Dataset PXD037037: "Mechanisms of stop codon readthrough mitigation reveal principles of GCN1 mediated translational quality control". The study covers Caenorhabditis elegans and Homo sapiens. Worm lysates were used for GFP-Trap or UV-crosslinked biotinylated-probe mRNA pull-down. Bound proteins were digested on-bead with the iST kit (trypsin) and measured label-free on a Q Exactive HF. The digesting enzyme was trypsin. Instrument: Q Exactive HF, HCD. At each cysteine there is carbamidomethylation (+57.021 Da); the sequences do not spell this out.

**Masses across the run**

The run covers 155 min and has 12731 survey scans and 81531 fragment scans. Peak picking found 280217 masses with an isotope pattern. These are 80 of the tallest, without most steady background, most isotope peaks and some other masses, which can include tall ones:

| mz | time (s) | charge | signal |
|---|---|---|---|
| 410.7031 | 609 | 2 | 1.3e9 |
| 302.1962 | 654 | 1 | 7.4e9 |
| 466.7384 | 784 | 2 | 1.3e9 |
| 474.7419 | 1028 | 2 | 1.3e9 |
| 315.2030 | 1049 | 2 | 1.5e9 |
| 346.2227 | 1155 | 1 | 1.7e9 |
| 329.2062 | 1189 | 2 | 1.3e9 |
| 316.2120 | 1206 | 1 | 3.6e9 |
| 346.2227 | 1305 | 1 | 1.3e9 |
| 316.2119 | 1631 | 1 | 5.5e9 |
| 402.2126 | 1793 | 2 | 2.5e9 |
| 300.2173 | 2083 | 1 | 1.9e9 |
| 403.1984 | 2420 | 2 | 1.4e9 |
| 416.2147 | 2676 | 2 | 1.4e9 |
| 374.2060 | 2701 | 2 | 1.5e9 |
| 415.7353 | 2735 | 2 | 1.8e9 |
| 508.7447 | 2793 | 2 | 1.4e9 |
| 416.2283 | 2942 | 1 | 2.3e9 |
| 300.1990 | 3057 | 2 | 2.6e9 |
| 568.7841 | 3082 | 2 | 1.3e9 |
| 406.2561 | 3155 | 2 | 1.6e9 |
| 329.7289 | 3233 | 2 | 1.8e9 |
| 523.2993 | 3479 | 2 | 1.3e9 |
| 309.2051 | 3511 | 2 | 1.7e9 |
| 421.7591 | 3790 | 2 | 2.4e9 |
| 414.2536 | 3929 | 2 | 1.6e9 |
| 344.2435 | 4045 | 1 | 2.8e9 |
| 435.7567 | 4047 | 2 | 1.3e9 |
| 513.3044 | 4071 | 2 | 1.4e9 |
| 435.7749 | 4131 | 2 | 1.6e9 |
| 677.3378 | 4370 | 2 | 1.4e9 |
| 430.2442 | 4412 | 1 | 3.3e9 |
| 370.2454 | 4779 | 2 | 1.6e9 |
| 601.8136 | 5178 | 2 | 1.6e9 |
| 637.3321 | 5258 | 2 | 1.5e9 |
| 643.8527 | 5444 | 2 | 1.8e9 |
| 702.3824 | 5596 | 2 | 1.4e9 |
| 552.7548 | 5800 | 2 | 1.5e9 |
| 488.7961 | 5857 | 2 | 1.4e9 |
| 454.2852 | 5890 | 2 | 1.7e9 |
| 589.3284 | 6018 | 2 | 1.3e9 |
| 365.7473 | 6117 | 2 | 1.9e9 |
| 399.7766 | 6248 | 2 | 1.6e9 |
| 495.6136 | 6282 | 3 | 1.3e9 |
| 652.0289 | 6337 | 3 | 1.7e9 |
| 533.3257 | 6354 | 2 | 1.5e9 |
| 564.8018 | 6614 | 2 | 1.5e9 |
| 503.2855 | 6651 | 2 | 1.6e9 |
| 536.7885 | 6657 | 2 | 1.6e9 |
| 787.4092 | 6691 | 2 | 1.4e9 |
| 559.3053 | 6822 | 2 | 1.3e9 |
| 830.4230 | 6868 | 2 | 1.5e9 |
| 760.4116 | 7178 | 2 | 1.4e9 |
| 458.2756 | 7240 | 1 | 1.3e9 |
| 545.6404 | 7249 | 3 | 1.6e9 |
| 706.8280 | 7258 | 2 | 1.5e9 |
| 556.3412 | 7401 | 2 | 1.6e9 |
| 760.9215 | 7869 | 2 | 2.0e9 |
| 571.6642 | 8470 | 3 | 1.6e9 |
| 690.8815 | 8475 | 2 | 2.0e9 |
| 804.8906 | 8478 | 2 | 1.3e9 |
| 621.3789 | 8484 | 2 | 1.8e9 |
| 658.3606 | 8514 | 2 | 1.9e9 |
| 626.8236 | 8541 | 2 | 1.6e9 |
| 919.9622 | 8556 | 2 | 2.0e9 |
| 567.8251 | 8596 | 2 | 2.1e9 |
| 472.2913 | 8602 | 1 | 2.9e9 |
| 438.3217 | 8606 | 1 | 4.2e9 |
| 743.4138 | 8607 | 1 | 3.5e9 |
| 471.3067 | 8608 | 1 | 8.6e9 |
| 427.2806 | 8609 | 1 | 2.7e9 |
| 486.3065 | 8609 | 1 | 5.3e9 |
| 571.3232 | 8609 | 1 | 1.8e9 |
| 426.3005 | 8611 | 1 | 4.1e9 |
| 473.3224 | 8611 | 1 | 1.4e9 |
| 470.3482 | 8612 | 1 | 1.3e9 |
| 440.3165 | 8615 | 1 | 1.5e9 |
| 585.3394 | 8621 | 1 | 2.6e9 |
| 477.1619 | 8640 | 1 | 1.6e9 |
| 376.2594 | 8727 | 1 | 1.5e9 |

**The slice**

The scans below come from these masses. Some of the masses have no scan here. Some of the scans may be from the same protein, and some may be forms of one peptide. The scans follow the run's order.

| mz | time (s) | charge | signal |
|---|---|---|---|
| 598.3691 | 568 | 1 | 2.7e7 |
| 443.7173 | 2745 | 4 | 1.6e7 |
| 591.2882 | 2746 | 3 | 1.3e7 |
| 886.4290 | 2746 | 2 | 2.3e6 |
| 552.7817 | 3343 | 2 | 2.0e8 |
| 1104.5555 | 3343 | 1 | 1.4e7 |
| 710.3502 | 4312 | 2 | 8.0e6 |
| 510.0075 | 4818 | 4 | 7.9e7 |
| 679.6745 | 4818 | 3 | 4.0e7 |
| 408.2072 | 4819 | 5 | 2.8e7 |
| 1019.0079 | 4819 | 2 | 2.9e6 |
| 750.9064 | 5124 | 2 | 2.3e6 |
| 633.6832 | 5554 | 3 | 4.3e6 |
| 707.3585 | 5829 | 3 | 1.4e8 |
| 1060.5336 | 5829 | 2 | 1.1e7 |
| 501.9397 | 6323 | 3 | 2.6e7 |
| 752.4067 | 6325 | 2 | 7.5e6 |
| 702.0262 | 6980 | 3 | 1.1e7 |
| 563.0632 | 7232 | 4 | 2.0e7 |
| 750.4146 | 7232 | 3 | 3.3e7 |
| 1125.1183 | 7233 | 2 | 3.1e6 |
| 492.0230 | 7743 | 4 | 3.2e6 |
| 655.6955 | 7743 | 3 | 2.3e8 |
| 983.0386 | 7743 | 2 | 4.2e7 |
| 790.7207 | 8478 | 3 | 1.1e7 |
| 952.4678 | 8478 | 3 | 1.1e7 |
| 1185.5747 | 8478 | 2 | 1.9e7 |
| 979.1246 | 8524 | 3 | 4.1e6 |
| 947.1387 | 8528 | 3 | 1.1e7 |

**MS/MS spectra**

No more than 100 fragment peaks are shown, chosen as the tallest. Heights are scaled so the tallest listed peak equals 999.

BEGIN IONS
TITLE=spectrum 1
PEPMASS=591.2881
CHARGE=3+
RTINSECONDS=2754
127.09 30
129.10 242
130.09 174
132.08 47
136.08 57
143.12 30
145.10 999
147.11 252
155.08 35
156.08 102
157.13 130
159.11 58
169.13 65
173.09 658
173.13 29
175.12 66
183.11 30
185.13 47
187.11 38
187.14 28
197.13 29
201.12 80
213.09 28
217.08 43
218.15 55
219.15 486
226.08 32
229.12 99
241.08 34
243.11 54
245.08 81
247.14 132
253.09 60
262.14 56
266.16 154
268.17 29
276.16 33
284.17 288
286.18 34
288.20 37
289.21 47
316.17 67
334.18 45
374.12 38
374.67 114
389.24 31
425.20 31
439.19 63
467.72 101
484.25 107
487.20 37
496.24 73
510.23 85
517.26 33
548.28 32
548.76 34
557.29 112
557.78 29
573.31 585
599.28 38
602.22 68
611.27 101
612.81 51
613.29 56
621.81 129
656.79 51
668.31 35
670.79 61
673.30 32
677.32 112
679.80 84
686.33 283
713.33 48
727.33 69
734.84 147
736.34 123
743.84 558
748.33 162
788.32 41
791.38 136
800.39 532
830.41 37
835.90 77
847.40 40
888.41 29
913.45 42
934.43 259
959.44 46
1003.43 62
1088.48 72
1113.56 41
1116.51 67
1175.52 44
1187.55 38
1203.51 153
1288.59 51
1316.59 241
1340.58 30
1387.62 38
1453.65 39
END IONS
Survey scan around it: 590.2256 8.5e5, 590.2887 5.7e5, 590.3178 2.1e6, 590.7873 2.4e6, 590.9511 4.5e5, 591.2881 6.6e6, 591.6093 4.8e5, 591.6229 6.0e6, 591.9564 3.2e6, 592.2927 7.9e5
Best candidate: TALDEESIARSDAEHK [99%]
From: Paramyosin (unc-15, P10567)
Marked peaks:
  147.11 y1
  284.17 y2
  484.25 y4
  599.28 y5
  913.45 y8
  1113.56 y10
  557.29 y10++
  621.81 y11++
  686.33 y12++
  743.84 y13++
  800.39 y14++
  835.90 y15++
  173.09 b2
  286.18 b3
  1288.59 b12
  129.10 y1-H2O
  130.09 y1-NH3
  266.16 y2-H2O
  548.28 y10-H2O++
  612.81 y11-H2O++
  613.29 y11-NH3++
  677.32 y12-H2O++
  734.84 y13-H2O++
  791.38 y14-H2O++
  155.08 b2-H2O
  268.17 b3-H2O
  736.34 b14-NH3++
  145.10 a2
  157.13 internal-AL-CO
  173.13 internal-SI-CO
  183.11 internal-SI-H2O
  185.13 internal-AL
  201.12 internal-SI
  217.08 internal-ES
  229.12 internal-LD
  245.08 internal-DE
  374.12 internal-DEE

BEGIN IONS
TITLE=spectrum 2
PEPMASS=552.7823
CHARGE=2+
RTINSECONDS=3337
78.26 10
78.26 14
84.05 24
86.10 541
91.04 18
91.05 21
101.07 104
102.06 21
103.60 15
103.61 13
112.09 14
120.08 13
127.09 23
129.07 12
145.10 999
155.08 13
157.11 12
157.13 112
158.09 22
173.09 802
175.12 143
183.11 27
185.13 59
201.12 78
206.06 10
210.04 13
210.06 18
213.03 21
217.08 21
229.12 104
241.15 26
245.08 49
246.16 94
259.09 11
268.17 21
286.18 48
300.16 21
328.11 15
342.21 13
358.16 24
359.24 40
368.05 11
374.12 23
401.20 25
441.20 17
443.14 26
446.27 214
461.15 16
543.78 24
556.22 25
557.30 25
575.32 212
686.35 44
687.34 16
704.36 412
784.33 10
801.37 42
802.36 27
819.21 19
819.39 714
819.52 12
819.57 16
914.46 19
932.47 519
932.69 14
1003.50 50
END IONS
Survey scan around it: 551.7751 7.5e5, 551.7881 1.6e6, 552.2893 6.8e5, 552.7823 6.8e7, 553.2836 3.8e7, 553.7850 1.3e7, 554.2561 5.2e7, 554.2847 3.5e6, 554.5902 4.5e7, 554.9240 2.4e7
Relative to scan 1, the neutral mass is about 667.29 Da lighter. Recurring here: scan 1's b2 and b3. Moved by the same mass: scan 1's y8 to 246.16 (y2 here), y10 to 446.27 (y4 here).
Best candidate: TALDEESIAR [99%]
From: Paramyosin (unc-15, P10567)
Marked peaks:
  175.12 y1
  246.16 y2
  359.24 y3
  446.27 y4
  575.32 y5
  704.36 y6
  819.39 y7
  932.47 y8
  173.09 b2
  286.18 b3
  401.20 b4
  158.09 y1-NH3
  342.21 y3-NH3
  557.30 y5-H2O
  686.35 y6-H2O
  801.37 y7-H2O
  802.36 y7-NH3
  914.46 y8-H2O
  155.08 b2-H2O
  268.17 b3-H2O
  145.10 a2
  543.78 prec-H2O++
  157.13 internal-AL-CO
  183.11 internal-SI-H2O
  185.13 internal-AL
  201.12 internal-SI
  217.08 internal-ES
  229.12 internal-LD
  245.08 internal-DE
  259.09 internal-EE
  300.16 internal-ALD
  358.16 internal-LDE
  461.15 internal-DEES
  84.05 immonium E-H2O
  86.10 immonium L/I
  102.06 immonium E
  112.09 immonium R-NH3

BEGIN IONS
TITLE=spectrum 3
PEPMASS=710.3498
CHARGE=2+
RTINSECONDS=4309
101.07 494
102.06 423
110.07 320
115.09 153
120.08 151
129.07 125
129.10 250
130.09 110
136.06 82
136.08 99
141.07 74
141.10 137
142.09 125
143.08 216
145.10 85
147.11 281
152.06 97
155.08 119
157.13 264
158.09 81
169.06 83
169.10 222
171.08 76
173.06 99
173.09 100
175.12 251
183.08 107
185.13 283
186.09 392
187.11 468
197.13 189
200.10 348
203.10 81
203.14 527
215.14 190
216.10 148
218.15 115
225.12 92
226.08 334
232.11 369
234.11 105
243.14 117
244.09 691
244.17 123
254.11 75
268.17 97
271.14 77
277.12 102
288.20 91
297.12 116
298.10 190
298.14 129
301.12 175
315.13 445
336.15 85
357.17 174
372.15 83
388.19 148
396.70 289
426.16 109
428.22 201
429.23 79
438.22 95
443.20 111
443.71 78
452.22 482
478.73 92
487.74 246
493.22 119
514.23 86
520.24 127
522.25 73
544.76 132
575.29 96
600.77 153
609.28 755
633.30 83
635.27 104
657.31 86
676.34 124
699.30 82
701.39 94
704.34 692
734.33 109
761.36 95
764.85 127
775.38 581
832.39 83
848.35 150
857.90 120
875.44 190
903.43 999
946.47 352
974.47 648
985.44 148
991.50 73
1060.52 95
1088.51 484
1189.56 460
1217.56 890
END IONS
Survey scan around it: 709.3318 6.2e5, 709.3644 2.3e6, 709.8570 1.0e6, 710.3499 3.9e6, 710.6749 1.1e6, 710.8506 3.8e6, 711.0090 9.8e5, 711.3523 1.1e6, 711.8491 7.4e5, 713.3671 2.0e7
Best candidate: AAERFEAQANELA [99%]
From: Paramyosin (unc-15, P10567)
Marked peaks:
  203.14 y2
  143.08 b2
  575.29 b5
  704.34 b6
  775.38 b7
  388.19 b7++
  903.43 b8
  452.22 b8++
  974.47 b9
  487.74 b9++
  1088.51 b10
  544.76 b10++
  1217.56 b11
  609.28 b11++
  185.13 y2-H2O
  254.11 b3-H2O
  443.71 b8-NH3++
  478.73 b9-H2O++
  657.31 b12-NH3++
  115.09 a2
  676.34 a6
  875.44 a8
  946.47 a9
  1060.52 a10
  1189.56 a11
  271.14 internal-AQA
  297.12 internal-ANE-H2O
  315.13 internal-ANE
  357.17 internal-NEL
  101.07 immonium Q
  102.06 immonium E
  120.08 immonium F

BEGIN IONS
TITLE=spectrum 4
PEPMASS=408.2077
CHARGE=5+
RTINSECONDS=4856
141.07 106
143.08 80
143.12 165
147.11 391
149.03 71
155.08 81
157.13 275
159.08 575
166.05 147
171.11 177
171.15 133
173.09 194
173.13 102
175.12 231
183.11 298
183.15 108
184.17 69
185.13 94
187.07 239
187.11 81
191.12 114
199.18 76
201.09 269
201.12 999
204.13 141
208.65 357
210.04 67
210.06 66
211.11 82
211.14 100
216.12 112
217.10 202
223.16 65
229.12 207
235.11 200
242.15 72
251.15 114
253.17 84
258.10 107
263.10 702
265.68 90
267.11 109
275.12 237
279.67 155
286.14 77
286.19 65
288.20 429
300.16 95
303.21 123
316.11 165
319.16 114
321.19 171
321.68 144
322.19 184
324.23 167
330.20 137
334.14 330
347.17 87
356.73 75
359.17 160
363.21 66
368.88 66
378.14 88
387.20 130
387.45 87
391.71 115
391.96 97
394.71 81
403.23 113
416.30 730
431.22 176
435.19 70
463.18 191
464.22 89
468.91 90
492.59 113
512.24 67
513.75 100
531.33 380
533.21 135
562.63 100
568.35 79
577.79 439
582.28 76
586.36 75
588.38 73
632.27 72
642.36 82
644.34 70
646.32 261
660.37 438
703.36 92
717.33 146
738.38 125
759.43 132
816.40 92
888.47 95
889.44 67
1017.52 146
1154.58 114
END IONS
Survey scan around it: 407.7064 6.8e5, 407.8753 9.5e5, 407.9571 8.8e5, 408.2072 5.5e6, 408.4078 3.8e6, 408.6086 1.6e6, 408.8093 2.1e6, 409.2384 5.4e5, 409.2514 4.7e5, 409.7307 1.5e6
Best candidate: FDAEVALHHEEVEDLRK [99%]
From: Paramyosin (unc-15, P10567)
Marked peaks:
  147.11 y1
  303.21 y2
  416.30 y3
  208.65 y3++
  531.33 y4
  660.37 y5
  759.43 y6
  888.47 y7
  1017.52 y8
  1154.58 y9
  577.79 y9++
  646.32 y10++
  431.22 y10+++
  468.91 y11+++
  738.38 y12++
  492.59 y12+++
  263.10 b2
  334.14 b3
  463.18 b4
  286.19 y2-NH3
  642.36 y5-H2O
  321.68 y5-H2O++
  235.11 a2
  435.19 a4
  300.16 internal-AEV
  316.11 internal-DAE
  322.19 internal-ALH
  533.21 internal-HHEE

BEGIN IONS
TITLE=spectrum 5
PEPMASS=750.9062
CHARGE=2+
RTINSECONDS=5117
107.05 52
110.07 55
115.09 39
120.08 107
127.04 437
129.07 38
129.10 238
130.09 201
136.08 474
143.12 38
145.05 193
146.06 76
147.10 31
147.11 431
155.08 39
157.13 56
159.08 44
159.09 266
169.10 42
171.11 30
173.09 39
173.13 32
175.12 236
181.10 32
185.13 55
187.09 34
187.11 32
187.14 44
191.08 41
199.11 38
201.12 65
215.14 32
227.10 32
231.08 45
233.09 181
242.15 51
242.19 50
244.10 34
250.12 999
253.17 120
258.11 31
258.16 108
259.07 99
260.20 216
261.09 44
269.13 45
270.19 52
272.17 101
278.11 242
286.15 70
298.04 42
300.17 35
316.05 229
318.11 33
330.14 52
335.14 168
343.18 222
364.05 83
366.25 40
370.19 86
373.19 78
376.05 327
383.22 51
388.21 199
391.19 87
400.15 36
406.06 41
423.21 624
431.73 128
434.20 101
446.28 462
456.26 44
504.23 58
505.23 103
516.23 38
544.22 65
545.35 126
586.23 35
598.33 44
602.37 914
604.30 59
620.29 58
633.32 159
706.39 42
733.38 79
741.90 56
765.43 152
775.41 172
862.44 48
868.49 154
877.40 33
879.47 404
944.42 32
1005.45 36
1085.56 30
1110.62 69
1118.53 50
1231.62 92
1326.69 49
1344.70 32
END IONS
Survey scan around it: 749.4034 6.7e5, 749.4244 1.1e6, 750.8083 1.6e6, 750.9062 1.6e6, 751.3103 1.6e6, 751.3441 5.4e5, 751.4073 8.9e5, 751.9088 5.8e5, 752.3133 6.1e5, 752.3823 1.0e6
Best candidate: IRLLQEDLESER [90%]
From: Paramyosin (unc-15, P10567)
Marked peaks:
  175.12 y1
  391.19 y3
  633.32 y5
  877.40 y7
  1005.45 y8
  1118.53 y9
  1231.62 y10
  270.19 b2
  868.49 b7
  1110.62 b9
  1326.69 b11
  286.15 y2-H2O
  373.19 y3-H2O
  253.17 b2-NH3
  366.25 b3-NH3
  741.90 prec-H2O++

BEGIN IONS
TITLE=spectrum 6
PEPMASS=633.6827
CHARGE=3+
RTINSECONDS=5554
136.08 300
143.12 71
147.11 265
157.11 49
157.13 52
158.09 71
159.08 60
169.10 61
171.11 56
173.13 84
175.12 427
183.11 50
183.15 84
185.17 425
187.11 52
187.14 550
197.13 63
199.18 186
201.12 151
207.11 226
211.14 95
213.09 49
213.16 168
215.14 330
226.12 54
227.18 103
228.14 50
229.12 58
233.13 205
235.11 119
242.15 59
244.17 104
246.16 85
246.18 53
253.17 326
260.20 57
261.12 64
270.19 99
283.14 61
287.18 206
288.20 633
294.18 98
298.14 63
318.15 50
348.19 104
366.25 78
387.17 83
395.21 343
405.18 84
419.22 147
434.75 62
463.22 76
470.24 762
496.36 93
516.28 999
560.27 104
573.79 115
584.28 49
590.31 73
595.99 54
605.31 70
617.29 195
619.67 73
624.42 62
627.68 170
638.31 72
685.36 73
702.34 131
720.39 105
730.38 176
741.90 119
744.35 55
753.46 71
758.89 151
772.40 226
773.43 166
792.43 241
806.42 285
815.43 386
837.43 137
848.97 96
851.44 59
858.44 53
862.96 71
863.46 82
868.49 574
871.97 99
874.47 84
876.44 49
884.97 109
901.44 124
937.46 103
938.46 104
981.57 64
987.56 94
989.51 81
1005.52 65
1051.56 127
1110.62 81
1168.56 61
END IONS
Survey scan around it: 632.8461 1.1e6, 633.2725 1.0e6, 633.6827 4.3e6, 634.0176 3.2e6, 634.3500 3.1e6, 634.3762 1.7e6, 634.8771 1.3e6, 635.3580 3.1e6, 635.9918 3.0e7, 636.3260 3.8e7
Against scan 5, this peptide measures about 398.23 Da heavier. Recurring here: that scan's b2, b7, b9 and y1.
Best candidate: IRLLQEDLESERELR [99%]
From: Paramyosin (unc-15, P10567)
Marked peaks:
  175.12 y1
  288.20 y2
  287.18 y4++
  395.21 y6++
  516.28 y8++
  573.79 y9++
  638.31 y10++
  702.34 y11++
  758.89 y12++
  815.43 y13++
  595.99 y14+++
  270.19 b2
  496.36 b4
  624.42 b5
  753.46 b6
  868.49 b7
  434.75 b7++
  981.57 b8
  1110.62 b9
  741.90 b12++
  806.42 b13++
  862.96 b14++
  157.11 y1-H2O
  158.09 y1-NH3
  685.36 y5-NH3
  772.40 y6-NH3
  901.44 y7-NH3
  884.97 y14-NH3++
  253.17 b2-NH3
  366.25 b3-NH3
  627.68 prec-H2O+++
  199.18 internal-LL-CO
  201.12 internal-DL-CO
  227.18 internal-LL
  229.12 internal-DL
  242.15 internal-LQ
  863.46 b14++ iso1

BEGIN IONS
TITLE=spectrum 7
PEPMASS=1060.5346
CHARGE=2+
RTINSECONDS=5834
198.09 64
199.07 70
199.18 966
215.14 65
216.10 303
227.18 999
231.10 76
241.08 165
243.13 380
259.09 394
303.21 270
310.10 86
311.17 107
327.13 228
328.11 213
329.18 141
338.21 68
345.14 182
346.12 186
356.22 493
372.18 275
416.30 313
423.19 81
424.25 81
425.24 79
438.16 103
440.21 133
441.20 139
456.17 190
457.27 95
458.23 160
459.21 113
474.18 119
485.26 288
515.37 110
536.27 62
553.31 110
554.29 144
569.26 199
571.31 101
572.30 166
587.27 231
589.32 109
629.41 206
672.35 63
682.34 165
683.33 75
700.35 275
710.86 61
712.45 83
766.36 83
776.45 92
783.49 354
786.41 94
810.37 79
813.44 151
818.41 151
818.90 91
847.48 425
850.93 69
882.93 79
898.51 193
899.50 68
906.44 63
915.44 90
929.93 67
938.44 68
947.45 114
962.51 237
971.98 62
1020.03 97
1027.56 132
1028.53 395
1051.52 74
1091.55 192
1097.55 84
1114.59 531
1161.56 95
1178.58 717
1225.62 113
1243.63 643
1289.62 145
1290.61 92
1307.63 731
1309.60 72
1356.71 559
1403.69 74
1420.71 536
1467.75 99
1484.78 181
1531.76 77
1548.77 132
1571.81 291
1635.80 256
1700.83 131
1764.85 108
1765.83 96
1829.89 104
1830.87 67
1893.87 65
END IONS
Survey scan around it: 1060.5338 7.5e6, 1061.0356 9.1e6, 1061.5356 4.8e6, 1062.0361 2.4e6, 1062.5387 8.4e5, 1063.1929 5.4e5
Best candidate: LLEESQLESEDAM(ox)NVLRK [99%]
From: Paramyosin (unc-15, P10567)
Marked peaks:
  303.21 y2
  416.30 y3
  515.37 y4
  629.41 y5
  776.45 y6
  847.48 y7
  962.51 y8
  1091.55 y9
  1178.58 y10
  1307.63 y11
  1420.71 y12
  710.86 y12++
  1548.77 y13
  1635.80 y14
  818.41 y14++
  1764.85 y15
  882.93 y15++
  1893.87 y16
  947.45 y16++
  227.18 b2
  356.22 b3
  485.26 b4
  572.30 b5
  700.35 b6
  813.44 b7
  712.45 y6-CH4SO
  783.49 y7-CH4SO
  898.51 y8-CH4SO
  1027.56 y9-CH4SO
  1114.59 y10-CH4SO
  1161.56 y10-NH3
  1243.63 y11-CH4SO
  1289.62 y11-H2O
  1290.61 y11-NH3
  1356.71 y12-CH4SO
  1403.69 y12-NH3
  1484.78 y13-CH4SO
  1531.76 y13-NH3
  1571.81 y14-CH4SO
  786.41 y14-CH4SO++
  850.93 y15-CH4SO++
  1829.89 y16-CH4SO
  915.44 y16-CH4SO++
  938.44 y16-H2O++
  338.21 b3-H2O
  554.29 b5-H2O
  682.34 b6-H2O
  199.18 a2
  457.27 a4
  672.35 a6
  1028.53 prec-CH4SO++
  1051.52 prec-H2O++
  198.09 internal-SQ-H2O
  215.14 internal-LE-CO
  216.10 internal-SQ
  231.10 internal-EE-CO
  241.08 internal-EE-H2O
  243.13 internal-LE
  259.09 internal-EE
  311.17 internal-SQL-H2O
  327.13 internal-ESQ-H2O
  328.11 internal-EES-H2O
  329.18 internal-SQL
  345.14 internal-ESQ
  346.12 internal-EES
  372.18 internal-LEE
  458.23 internal-ESQL
  459.21 internal-LEES
  474.18 internal-EESQ

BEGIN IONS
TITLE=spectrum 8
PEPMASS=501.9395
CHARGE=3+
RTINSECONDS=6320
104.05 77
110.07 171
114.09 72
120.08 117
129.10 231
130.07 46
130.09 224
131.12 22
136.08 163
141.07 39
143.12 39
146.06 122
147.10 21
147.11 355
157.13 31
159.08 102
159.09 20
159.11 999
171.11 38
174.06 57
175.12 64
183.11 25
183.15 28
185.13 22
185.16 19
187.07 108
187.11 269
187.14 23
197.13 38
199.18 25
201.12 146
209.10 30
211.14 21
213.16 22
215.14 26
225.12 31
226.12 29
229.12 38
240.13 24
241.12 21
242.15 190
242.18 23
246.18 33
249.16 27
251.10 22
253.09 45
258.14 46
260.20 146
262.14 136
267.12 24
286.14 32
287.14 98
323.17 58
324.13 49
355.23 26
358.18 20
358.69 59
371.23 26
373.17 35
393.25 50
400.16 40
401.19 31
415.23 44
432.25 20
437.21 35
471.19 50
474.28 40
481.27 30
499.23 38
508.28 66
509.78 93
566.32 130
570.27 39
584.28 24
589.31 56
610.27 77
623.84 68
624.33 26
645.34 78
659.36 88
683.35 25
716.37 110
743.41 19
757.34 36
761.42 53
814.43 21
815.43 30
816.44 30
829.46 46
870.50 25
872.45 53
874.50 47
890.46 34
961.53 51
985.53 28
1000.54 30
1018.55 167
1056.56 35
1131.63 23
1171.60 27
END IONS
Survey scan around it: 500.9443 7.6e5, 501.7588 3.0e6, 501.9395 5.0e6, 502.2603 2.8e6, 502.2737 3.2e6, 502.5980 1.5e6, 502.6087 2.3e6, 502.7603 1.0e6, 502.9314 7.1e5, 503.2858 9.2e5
Best candidate: SVADLGSLTRLEDK [99%]
From: Paramyosin (unc-15, P10567)
Marked peaks:
  147.11 y1
  262.14 y2
  761.42 y6
  874.50 y7
  961.53 y8
  481.27 y8++
  1018.55 y9
  509.78 y9++
  1131.63 y10
  566.32 y10++
  623.84 y11++
  659.36 y12++
  187.11 b2
  258.14 b3
  373.17 b4
  1000.54 b10
  129.10 y1-H2O
  130.09 y1-NH3
  743.41 y6-H2O
  240.13 b3-H2O
  159.11 a2
  143.12 internal-VA-CO
  159.08 internal-AD-CO
  171.11 internal-VA
  183.11 internal-SL-H2O
  187.07 internal-AD
  187.14 internal-LT-CO
  197.13 internal-LT-H2O
  201.12 internal-SL
  215.14 internal-LT
  229.12 internal-DL
  286.14 internal-VAD
  371.23 internal-LGSL

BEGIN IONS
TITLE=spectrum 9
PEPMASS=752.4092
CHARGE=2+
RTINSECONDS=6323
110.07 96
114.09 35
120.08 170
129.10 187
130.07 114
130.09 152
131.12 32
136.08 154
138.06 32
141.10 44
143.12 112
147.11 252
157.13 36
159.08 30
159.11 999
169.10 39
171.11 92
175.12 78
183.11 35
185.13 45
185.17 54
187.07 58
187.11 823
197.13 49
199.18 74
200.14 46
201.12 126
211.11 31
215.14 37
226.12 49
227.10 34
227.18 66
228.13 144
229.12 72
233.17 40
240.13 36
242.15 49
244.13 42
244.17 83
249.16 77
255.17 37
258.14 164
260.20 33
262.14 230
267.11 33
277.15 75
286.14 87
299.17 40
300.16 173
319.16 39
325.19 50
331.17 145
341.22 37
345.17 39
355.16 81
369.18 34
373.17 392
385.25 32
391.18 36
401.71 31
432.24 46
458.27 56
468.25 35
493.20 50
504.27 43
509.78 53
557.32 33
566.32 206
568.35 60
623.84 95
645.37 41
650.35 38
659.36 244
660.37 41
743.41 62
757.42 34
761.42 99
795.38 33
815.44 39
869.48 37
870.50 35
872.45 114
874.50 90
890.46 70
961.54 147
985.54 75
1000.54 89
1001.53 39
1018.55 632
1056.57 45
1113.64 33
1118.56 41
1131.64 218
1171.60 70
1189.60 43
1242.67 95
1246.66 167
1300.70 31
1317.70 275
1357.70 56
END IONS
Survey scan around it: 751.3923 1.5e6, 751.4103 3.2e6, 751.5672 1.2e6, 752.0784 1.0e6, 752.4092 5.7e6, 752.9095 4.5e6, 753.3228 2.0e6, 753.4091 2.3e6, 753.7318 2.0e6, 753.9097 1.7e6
The same neutral mass as scan 8, at another charge and at about the same time. Recurring here: that scan's y7, y8, y9, y9++, y10, y10++, y11++ and y12++.
Best candidate: SVADLGSLTRLEDK [99%]
From: Paramyosin (unc-15, P10567)
Marked peaks:
  147.11 y1
  262.14 y2
  391.18 y3
  504.27 y4
  660.37 y5
  761.42 y6
  874.50 y7
  961.54 y8
  1018.55 y9
  509.78 y9++
  1131.64 y10
  566.32 y10++
  1246.66 y11
  623.84 y11++
  1317.70 y12
  659.36 y12++
  187.11 b2
  258.14 b3
  373.17 b4
  1000.54 b10
  1113.64 b11
  557.32 b11++
  1242.67 b12
  1357.70 b13
  129.10 y1-H2O
  130.09 y1-NH3
  244.13 y2-H2O
  1001.53 y9-NH3
  650.35 y12-H2O++
  169.10 b2-H2O
  240.13 b3-H2O
  355.16 b4-H2O
  468.25 b5-H2O
  159.11 a2
  143.12 internal-VA-CO
  159.08 internal-AD-CO
  171.11 internal-VA
  183.11 internal-SL-H2O
  187.07 internal-AD
  197.13 internal-LT-H2O
  201.12 internal-SL
  215.14 internal-LT
  229.12 internal-DL
  286.14 internal-VAD
  300.16 internal-ADL

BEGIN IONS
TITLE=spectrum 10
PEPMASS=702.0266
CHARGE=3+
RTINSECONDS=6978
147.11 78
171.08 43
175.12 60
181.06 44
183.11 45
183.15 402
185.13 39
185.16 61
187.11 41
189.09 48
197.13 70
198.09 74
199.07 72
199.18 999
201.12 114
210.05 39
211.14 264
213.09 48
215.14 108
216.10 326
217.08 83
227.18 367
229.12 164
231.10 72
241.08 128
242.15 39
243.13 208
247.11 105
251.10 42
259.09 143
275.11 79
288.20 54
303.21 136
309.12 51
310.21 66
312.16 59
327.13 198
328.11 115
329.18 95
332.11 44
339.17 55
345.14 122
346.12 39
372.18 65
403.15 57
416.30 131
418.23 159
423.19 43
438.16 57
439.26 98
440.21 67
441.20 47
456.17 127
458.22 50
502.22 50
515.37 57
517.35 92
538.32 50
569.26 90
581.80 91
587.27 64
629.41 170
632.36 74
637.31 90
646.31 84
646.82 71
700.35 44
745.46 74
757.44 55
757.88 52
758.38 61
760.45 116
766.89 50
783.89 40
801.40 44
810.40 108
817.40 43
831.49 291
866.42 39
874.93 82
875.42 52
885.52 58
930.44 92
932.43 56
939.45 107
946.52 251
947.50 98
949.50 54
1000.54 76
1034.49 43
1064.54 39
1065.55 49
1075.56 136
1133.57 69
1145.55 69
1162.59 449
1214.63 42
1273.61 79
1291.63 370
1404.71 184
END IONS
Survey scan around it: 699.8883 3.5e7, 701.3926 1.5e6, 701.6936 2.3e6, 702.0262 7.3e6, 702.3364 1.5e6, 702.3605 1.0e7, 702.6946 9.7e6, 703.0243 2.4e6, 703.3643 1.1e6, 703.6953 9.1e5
Relative to scan 7, the neutral mass is about 16.00 Da lighter. Recurring here: scan 7's b2, b6, y2, y3, y4 and y5. Shifted by that mass: that scan's y6 to 760.45, y7 to 831.49, y8 to 946.52, y9 to 1075.56, y10 to 1162.59.
Best candidate: LLEESQLESEDAMNVLRK [99%]
From: Paramyosin (unc-15, P10567)
Marked peaks:
  147.11 y1
  303.21 y2
  416.30 y3
  515.37 y4
  629.41 y5
  760.45 y6
  831.49 y7
  946.52 y8
  1075.56 y9
  1162.59 y10
  581.80 y10++
  1291.63 y11
  646.31 y11++
  1404.71 y12
  766.89 y13++
  810.40 y14++
  874.93 y15++
  939.45 y16++
  227.18 b2
  700.35 b6
  1145.55 y10-NH3
  1273.61 y11-H2O
  637.31 y11-H2O++
  757.88 y13-H2O++
  758.38 y13-NH3++
  801.40 y14-H2O++
  866.42 y15-NH3++
  930.44 y16-H2O++
  199.18 a2
  189.09 internal-ES-CO
  198.09 internal-SQ-H2O
  199.07 internal-ES-H2O
  215.14 internal-LE-CO
  216.10 internal-SQ
  217.08 internal-ES
  231.10 internal-EE-CO
  241.08 internal-EE-H2O
  242.15 internal-QL
  243.13 internal-LE
  259.09 internal-EE
  327.13 internal-ESQ-H2O
  328.11 internal-EES-H2O
  329.18 internal-SQL
  332.11 internal-SED
  345.14 internal-ESQ
  346.12 internal-EES
  372.18 internal-LEE
  403.15 internal-SEDA
  458.22 internal-ESQL

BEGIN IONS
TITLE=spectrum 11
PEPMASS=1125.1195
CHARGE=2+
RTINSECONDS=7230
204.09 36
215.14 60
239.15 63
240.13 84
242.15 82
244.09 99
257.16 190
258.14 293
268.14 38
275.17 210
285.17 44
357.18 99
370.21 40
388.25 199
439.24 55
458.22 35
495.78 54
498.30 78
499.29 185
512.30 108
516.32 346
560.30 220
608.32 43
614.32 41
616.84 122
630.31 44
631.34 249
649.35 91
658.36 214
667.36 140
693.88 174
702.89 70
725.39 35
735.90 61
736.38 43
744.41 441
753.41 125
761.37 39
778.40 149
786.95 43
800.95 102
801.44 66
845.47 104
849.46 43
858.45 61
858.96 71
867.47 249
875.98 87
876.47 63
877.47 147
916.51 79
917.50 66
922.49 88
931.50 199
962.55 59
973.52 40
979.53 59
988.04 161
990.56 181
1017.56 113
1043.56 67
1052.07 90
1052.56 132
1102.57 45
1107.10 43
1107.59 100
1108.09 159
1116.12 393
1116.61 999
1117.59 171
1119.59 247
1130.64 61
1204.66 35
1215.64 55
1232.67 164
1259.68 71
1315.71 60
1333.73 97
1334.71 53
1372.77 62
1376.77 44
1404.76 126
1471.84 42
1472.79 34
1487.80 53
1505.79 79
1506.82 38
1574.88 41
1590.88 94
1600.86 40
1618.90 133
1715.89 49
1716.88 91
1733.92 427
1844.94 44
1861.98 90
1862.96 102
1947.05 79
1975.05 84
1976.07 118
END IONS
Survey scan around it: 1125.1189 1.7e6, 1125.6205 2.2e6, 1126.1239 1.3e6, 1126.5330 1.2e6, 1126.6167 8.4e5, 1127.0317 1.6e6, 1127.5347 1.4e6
Best candidate: QRVQHEVIELTATIDQLQK [98%]
From: Paramyosin (unc-15, P10567)
Marked peaks:
  275.17 y2
  388.25 y3
  516.32 y4
  631.34 y5
  845.47 y7
  916.51 y8
  1017.56 y9
  1130.64 y10
  1259.68 y11
  1372.77 y12
  1471.84 y13
  1600.86 y14
  800.95 y14++
  285.17 b2
  512.30 b4
  649.35 b5
  778.40 b6
  877.47 b7
  990.56 b8
  1119.59 b9
  560.30 b9++
  1232.67 b10
  616.84 b10++
  1333.73 b11
  667.36 b11++
  1404.76 b12
  702.89 b12++
  1505.79 b13
  753.41 b13++
  1618.90 b14
  1733.92 b15
  867.47 b15++
  1861.98 b16
  931.50 b16++
  1975.05 b17
  988.04 b17++
  1052.07 b18++
  257.16 y2-H2O
  258.14 y2-NH3
  498.30 y4-H2O
  499.29 y4-NH3
  614.32 y5-NH3
  1947.05 y17-H2O
  1052.56 y18-NH3++
  268.14 b2-NH3
  761.37 b6-NH3
  973.52 b8-NH3
  1102.57 b9-NH3
  1215.64 b10-NH3
  608.32 b10-NH3++
  1315.71 b11-H2O
  658.36 b11-H2O++
  693.88 b12-H2O++
  1487.80 b13-H2O
  744.41 b13-H2O++
  801.44 b14-NH3++
  1715.89 b15-H2O
  1716.88 b15-NH3
  858.45 b15-H2O++
  858.96 b15-NH3++
  1844.94 b16-NH3
  922.49 b16-H2O++
  979.53 b17-NH3++
  1043.56 b18-NH3++
  849.46 a7
  962.55 a8
  1376.77 a12
  1116.12 prec-H2O++
  1116.61 prec-NH3++
  215.14 internal-LT
  242.15 internal-QL
  244.09 internal-DQ
  357.18 internal-IDQ
  370.21 internal-QLQ
  458.22 internal-TIDQ

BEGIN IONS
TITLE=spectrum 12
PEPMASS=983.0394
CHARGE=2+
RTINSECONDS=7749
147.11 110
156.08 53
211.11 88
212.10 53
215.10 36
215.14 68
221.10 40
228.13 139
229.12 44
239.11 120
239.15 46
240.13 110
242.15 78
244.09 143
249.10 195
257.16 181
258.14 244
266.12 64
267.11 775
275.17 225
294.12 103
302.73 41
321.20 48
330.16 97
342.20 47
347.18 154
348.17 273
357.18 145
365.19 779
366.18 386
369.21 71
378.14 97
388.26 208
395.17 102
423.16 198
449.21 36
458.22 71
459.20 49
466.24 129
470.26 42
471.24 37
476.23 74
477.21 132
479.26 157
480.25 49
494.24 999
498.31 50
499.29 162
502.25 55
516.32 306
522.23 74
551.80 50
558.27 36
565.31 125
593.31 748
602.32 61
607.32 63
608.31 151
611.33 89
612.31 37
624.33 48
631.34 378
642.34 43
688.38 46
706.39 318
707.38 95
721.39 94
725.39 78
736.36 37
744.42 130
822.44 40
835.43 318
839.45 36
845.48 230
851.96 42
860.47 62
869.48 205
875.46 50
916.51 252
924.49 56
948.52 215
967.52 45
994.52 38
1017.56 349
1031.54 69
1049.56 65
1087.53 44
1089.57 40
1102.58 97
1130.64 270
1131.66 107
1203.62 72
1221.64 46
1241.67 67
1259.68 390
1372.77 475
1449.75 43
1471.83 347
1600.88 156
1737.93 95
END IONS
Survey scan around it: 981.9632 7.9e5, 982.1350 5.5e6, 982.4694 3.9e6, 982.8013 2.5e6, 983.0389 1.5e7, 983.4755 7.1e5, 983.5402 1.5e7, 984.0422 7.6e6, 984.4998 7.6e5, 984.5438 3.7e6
Relative to scan 11, this peptide measures about 284.16 Da lighter. The peaks in common include that scan's y7, y8, y9, y10, y11, y12, y13 and y14. Shifted by that mass: that scan's b4 to 228.13 (b2 here), b5 to 365.19 (b3 here), b6 to 494.24 (b4 here), b7 to 593.31 (b5 here), b8 to 706.39 (b6 here).
Best candidate: VQHEVIELTATIDQLQK [99%]
From: Paramyosin (unc-15, P10567)
Marked peaks:
  147.11 y1
  275.17 y2
  388.26 y3
  516.32 y4
  631.34 y5
  744.42 y6
  845.48 y7
  916.51 y8
  1017.56 y9
  1130.64 y10
  1259.68 y11
  1372.77 y12
  1471.83 y13
  1600.88 y14
  1737.93 y15
  869.48 y15++
  228.13 b2
  365.19 b3
  494.24 b4
  593.31 b5
  706.39 b6
  835.43 b7
  948.52 b8
  1049.56 b9
  1221.64 b11
  611.33 b11++
  1449.75 b13
  725.39 b13++
  257.16 y2-H2O
  258.14 y2-NH3
  499.29 y4-NH3
  1241.67 y11-H2O
  860.47 y15-H2O++
  924.49 y16-H2O++
  211.11 b2-NH3
  347.18 b3-H2O
  348.17 b3-NH3
  476.23 b4-H2O
  477.21 b4-NH3
  688.38 b6-H2O
  466.24 b8-NH3++
  1031.54 b9-H2O
  1102.58 b10-H2O
  551.80 b10-H2O++
  602.32 b11-H2O++
  565.31 a5
  215.14 internal-LT
  229.12 internal-EV
  239.11 internal-HE-CO
  242.15 internal-QL
  244.09 internal-DQ
  249.10 internal-HE-H2O
  266.12 internal-QH
  267.11 internal-HE
  342.20 internal-EVI
  357.18 internal-IDQ
  366.18 internal-HEV
  395.17 internal-QHE
  458.22 internal-TIDQ
  479.26 internal-HEVI

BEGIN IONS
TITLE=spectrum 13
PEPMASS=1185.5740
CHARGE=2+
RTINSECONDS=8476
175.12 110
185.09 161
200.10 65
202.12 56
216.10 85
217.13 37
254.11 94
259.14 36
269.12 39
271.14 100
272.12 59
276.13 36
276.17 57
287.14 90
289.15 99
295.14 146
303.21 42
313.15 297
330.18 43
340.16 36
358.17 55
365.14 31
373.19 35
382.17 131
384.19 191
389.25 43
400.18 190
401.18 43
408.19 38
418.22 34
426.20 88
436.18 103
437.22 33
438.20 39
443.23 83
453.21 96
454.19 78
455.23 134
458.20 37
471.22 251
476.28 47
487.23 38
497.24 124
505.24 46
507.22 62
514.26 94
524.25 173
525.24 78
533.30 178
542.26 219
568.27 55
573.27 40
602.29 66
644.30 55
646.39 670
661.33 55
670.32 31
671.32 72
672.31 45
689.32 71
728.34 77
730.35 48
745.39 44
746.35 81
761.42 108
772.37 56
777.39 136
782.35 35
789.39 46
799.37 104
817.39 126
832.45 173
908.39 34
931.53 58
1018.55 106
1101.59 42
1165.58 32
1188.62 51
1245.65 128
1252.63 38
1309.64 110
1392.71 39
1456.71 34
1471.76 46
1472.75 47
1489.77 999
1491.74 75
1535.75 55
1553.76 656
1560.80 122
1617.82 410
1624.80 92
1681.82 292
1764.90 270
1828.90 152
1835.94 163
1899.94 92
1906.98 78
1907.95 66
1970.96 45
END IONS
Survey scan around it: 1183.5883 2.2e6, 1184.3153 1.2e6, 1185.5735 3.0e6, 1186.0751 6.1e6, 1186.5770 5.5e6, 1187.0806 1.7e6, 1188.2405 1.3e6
Best candidate: SPSQAAFGAPFGSM(ox)SVADLGSLTR [99%]
From: Paramyosin (unc-15, P10567)
Marked peaks:
  175.12 y1
  276.17 y2
  389.25 y3
  476.28 y4
  533.30 y5
  646.39 y6
  761.42 y7
  832.45 y8
  931.53 y9
  1018.55 y10
  1165.58 y11
  1252.63 y12
  1309.64 y13
  1456.71 y14
  1553.76 y15
  777.39 y15++
  1624.80 y16
  1681.82 y17
  1828.90 y18
  1899.94 y19
  1970.96 y20
  185.09 b2
  272.12 b3
  400.18 b4
  471.22 b5
  542.26 b6
  689.32 b7
  746.35 b8
  817.39 b9
  259.14 y2-NH3
  1101.59 y11-CH4SO
  1188.62 y12-CH4SO
  1245.65 y13-CH4SO
  1392.71 y14-CH4SO
  1489.77 y15-CH4SO
  1535.75 y15-H2O
  745.39 y15-CH4SO++
  1560.80 y16-CH4SO
  1617.82 y17-CH4SO
  1764.90 y18-CH4SO
  1835.94 y19-CH4SO
  1906.98 y20-CH4SO
  254.11 b3-H2O
  382.17 b4-H2O
  453.21 b5-H2O
  454.19 b5-NH3
  524.25 b6-H2O
  671.32 b7-H2O
  672.31 b7-NH3
  728.34 b8-H2O
  799.37 b9-H2O
  443.23 a5
  514.26 a6
  661.33 a7
  789.39 a9
  200.10 internal-QA
  216.10 internal-SQ
  269.12 internal-SQA-H2O
  271.14 internal-QAA
  276.13 internal-AFG
  287.14 internal-SQA
  295.14 internal-PSQ-H2O
  313.15 internal-PSQ
  358.17 internal-SQAA
  373.19 internal-FGAP
  384.19 internal-PSQA
  455.23 internal-PSQAA
  602.29 internal-PSQAAF

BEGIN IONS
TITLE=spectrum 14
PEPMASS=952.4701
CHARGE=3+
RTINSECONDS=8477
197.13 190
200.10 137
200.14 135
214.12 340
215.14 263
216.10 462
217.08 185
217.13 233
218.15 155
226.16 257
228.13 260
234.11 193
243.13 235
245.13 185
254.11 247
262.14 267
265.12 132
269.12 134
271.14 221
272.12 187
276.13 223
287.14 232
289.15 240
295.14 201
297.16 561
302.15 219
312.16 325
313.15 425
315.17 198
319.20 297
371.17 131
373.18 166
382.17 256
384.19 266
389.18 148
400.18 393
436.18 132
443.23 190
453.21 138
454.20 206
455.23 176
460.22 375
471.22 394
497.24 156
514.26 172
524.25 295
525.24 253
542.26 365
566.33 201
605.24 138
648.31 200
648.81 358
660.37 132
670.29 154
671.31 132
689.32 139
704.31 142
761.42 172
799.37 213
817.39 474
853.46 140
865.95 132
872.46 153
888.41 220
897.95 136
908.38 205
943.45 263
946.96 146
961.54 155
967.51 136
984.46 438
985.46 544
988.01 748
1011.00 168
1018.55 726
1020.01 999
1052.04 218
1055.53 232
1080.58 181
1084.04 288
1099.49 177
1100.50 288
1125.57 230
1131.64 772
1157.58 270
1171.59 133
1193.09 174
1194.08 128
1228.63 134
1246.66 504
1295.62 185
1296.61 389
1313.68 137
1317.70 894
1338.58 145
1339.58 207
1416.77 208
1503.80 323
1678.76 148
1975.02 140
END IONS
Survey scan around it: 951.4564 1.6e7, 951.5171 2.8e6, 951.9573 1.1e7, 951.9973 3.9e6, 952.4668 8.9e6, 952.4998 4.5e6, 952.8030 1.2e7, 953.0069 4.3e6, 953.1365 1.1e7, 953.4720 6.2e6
Compared with scan 13, this peptide measures about 485.26 Da heavier. Shared peaks include scan 13's b3, b4, b5, b6, b7 and b9. Moved by the same mass: scan 13's y1 to 660.37 (y5 here), y2 to 761.42 (y6 here), y4 to 961.54 (y8 here), y5 to 1018.55 (y9 here), y6 to 1131.64 (y10 here).
Best candidate: SPSQAAFGAPFGSM(ox)SVADLGSLTRLEDK [99%]
From: Paramyosin (unc-15, P10567)
Marked peaks:
  262.14 y2
  660.37 y5
  761.42 y6
  961.54 y8
  1018.55 y9
  1131.64 y10
  566.33 y10++
  1246.66 y11
  1317.70 y12
  1416.77 y13
  1503.80 y14
  897.95 y17++
  1020.01 y19++
  1055.53 y20++
  1084.04 y21++
  1157.58 y22++
  1193.09 y23++
  272.12 b3
  400.18 b4
  471.22 b5
  542.26 b6
  689.32 b7
  817.39 b9
  865.95 y17-CH4SO++
  1975.02 y19-CH4SO
  988.01 y19-CH4SO++
  1011.00 y19-H2O++
  1052.04 y21-CH4SO++
  1125.57 y22-CH4SO++
  254.11 b3-H2O
  382.17 b4-H2O
  453.21 b5-H2O
  454.20 b5-NH3
  524.25 b6-H2O
  671.31 b7-H2O
  799.37 b9-H2O
  443.23 a5
  514.26 a6
  197.13 internal-LT-H2O
  200.10 internal-QA
  215.14 internal-LT
  216.10 internal-SQ
  217.13 internal-PF-CO
  243.13 internal-LE
  245.13 internal-PF
  269.12 internal-SQA-H2O
  271.14 internal-QAA
  276.13 internal-AFG
  287.14 internal-SQA
  295.14 internal-PSQ-H2O
  302.15 internal-PFG
  313.15 internal-PSQ
  373.18 internal-FGAP
  384.19 internal-PSQA
  389.18 internal-PFGS
  455.23 internal-PSQAA

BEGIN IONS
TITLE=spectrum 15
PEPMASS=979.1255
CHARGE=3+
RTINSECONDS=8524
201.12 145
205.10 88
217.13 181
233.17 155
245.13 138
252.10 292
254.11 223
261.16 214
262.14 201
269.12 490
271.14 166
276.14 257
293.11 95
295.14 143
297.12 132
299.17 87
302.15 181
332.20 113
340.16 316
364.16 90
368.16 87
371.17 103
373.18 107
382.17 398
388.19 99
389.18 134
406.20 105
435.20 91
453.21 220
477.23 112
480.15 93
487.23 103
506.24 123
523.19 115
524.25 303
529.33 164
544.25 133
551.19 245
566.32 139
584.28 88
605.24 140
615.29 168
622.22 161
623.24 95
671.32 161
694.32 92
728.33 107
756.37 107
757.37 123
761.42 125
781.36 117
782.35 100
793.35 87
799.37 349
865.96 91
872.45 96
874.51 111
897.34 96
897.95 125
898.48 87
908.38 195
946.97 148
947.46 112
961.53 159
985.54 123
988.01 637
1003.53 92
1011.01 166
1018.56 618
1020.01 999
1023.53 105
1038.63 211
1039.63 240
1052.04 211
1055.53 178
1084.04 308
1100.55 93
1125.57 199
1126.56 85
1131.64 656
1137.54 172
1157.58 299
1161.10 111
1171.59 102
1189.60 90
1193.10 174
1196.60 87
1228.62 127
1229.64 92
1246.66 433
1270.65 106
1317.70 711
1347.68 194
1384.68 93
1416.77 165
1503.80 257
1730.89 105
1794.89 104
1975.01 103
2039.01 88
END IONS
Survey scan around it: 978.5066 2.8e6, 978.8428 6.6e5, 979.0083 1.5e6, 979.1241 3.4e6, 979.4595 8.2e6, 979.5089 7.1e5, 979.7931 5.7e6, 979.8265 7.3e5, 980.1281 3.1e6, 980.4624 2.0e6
Against scan 14, this peptide measures about 79.97 Da heavier. Recurring here: that scan's y13, y14, y17++, y19++, y20++, y21++, y22++ and y23++. Moved by the same mass: that scan's b4 to 480.15, b5 to 551.19, b6 to 622.22, b9 to 897.34.
Best candidate: S(ph)PSQAAFGAPFGSM(ox)SVADLGSLTRLEDK [85%] / SPS(ph)QAAFGAPFGSM(ox)SVADLGSLTRLEDK [10%]
From: Paramyosin (unc-15, P10567)
Marked peaks, taking the likeliest candidate:
  262.14 y2
  761.42 y6
  874.51 y7
  961.53 y8
  1018.56 y9
  1131.64 y10
  566.32 y10++
  1246.66 y11
  1317.70 y12
  1416.77 y13
  1503.80 y14
  1794.89 y17
  897.95 y17++
  2039.01 y19
  1020.01 y19++
  1055.53 y20++
  1084.04 y21++
  1157.58 y22++
  1193.10 y23++
  1228.62 y24++
  1384.68 y27++
  480.15 b4
  551.19 b5
  622.22 b6
  897.34 b9
  487.23 y4-NH3
  1229.64 y11-NH3
  1730.89 y17-CH4SO
  1975.01 y19-CH4SO
  988.01 y19-CH4SO++
  1011.01 y19-H2O++
  1023.53 y20-CH4SO++
  1052.04 y21-CH4SO++
  1125.57 y22-CH4SO++
  1161.10 y23-CH4SO++
  1196.60 y24-CH4SO++
  254.11 b3-H3PO4
  382.17 b4-H3PO4
  453.21 b5-H3PO4
  524.25 b6-H3PO4
  671.32 b7-H3PO4
  728.33 b8-H3PO4
  799.37 b9-H3PO4
  523.19 a5
  201.12 internal-SL
  205.10 internal-FG
  217.13 internal-PF-CO
  245.13 internal-PF
  271.14 internal-QAA
  276.14 internal-AFG
  302.15 internal-PFG

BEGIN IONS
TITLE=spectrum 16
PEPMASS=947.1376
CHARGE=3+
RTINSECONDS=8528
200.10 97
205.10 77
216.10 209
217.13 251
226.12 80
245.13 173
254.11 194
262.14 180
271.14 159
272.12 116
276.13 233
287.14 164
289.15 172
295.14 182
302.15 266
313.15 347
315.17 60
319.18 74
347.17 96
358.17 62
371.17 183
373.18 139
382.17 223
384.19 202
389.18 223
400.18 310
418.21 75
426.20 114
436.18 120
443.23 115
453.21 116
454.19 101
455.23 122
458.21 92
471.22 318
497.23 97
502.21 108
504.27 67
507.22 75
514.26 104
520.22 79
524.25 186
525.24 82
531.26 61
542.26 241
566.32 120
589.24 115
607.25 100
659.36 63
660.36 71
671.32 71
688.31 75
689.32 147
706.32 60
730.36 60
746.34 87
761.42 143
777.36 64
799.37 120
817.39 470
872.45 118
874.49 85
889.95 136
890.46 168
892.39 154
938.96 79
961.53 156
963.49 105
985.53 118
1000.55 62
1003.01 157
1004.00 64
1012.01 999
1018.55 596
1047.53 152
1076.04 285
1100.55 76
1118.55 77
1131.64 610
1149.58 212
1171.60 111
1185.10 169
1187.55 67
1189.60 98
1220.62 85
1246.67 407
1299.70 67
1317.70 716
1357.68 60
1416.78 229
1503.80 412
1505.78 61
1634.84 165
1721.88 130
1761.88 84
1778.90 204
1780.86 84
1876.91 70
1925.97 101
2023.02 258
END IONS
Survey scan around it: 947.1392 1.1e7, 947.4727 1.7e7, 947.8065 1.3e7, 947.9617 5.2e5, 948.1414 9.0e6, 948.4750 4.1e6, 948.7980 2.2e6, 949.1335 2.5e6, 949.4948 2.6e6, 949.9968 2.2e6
Against scan 14, the neutral mass is about 16.00 Da lighter. The peaks in common include that scan's y8, y9, y10, y10++, y11, y12, y13 and y14. Shifted by that mass, divided by the ion's charge: scan 14's y17++ to 889.95, y19++ to 1012.01, y20++ to 1047.53, y21++ to 1076.04, y22++ to 1149.58.
Best candidate: SPSQAAFGAPFGSMSVADLGSLTRLEDK [99%]
From: Paramyosin (unc-15, P10567)
Marked peaks:
  262.14 y2
  504.27 y4
  660.36 y5
  761.42 y6
  874.49 y7
  961.53 y8
  1018.55 y9
  1131.64 y10
  566.32 y10++
  1246.67 y11
  1317.70 y12
  659.36 y12++
  1416.78 y13
  1503.80 y14
  1634.84 y15
  1721.88 y16
  1778.90 y17
  889.95 y17++
  1925.97 y18
  963.49 y18++
  2023.02 y19
  1012.01 y19++
  1047.53 y20++
  1076.04 y21++
  1149.58 y22++
  1185.10 y23++
  1220.62 y24++
  272.12 b3
  400.18 b4
  471.22 b5
  542.26 b6
  689.32 b7
  746.34 b8
  817.39 b9
  1000.55 y9-H2O
  1299.70 y12-H2O
  1761.88 y17-NH3
  1003.01 y19-H2O++
  254.11 b3-H2O
  382.17 b4-H2O
  453.21 b5-H2O
  454.19 b5-NH3
  524.25 b6-H2O
  525.24 b6-NH3
  671.32 b7-H2O
  799.37 b9-H2O
  1187.55 b13-H2O
  443.23 a5
  514.26 a6
  200.10 internal-QA
  205.10 internal-FG
  216.10 internal-SQ
  217.13 internal-PF-CO
  226.12 internal-GAP
  245.13 internal-PF
  271.14 internal-QAA
  276.13 internal-AFG
  287.14 internal-SQA
  295.14 internal-PSQ-H2O
  302.15 internal-PFG
  313.15 internal-PSQ
  347.17 internal-AAFG
  358.17 internal-SQAA
  384.19 internal-PSQA
  389.18 internal-PFGS
  455.23 internal-PSQAA
  520.22 internal-PFGSM
  607.25 internal-PFGSMS
  890.46 y17++ iso1

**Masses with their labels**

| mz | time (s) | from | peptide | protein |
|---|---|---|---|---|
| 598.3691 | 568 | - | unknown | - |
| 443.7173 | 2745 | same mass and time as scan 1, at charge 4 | TALDEESIARSDAEHK | unc-15 |
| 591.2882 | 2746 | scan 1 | TALDEESIARSDAEHK | unc-15 |
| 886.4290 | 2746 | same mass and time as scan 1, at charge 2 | TALDEESIARSDAEHK | unc-15 |
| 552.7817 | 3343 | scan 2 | TALDEESIAR | unc-15 |
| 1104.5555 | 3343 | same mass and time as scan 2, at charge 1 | TALDEESIAR | unc-15 |
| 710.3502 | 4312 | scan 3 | AAERFEAQANELA | unc-15 |
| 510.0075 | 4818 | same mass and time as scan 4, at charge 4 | FDAEVALHHEEVEDLRK | unc-15 |
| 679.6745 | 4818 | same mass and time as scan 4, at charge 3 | FDAEVALHHEEVEDLRK | unc-15 |
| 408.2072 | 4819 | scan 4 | FDAEVALHHEEVEDLRK | unc-15 |
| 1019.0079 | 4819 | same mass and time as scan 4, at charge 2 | FDAEVALHHEEVEDLRK | unc-15 |
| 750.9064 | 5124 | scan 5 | IRLLQEDLESER | unc-15 |
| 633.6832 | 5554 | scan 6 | IRLLQEDLESERELR | unc-15 |
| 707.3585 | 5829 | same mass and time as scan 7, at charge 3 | LLEESQLESEDAM(ox)NVLRK | unc-15 |
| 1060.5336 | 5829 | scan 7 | LLEESQLESEDAM(ox)NVLRK | unc-15 |
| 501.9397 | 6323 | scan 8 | SVADLGSLTRLEDK | unc-15 |
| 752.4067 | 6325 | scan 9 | SVADLGSLTRLEDK | unc-15 |
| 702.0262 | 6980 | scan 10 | LLEESQLESEDAMNVLRK | unc-15 |
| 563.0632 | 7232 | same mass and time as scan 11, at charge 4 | QRVQHEVIELTATIDQLQK | unc-15 |
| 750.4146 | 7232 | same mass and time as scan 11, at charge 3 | QRVQHEVIELTATIDQLQK | unc-15 |
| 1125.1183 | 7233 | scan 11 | QRVQHEVIELTATIDQLQK | unc-15 |
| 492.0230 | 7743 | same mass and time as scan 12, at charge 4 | VQHEVIELTATIDQLQK | unc-15 |
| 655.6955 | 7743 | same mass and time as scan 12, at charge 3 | VQHEVIELTATIDQLQK | unc-15 |
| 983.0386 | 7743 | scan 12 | VQHEVIELTATIDQLQK | unc-15 |
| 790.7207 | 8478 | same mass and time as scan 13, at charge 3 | SPSQAAFGAPFGSM(ox)SVADLGSLTR | unc-15 |
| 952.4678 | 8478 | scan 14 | SPSQAAFGAPFGSM(ox)SVADLGSLTRLEDK | unc-15 |
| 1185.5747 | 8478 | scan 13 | SPSQAAFGAPFGSM(ox)SVADLGSLTR | unc-15 |
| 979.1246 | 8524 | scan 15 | S(ph)PSQAAFGAPFGSM(ox)SVADLGSLTRLEDK (site uncertain) | unc-15 |
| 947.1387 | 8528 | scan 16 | SPSQAAFGAPFGSMSVADLGSLTRLEDK | unc-15 |

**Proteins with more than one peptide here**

- Scans 1, 2, 3, 4, 5, 6, 7, 8, 9, 10, 11, 12, 13, 14, 15 and 16: 12 peptides of Paramyosin (unc-15, P10567). These scans cover residues 14-56, 104-121, 149-167, 175-187, 272-287 and 302-318 of its 872 residues.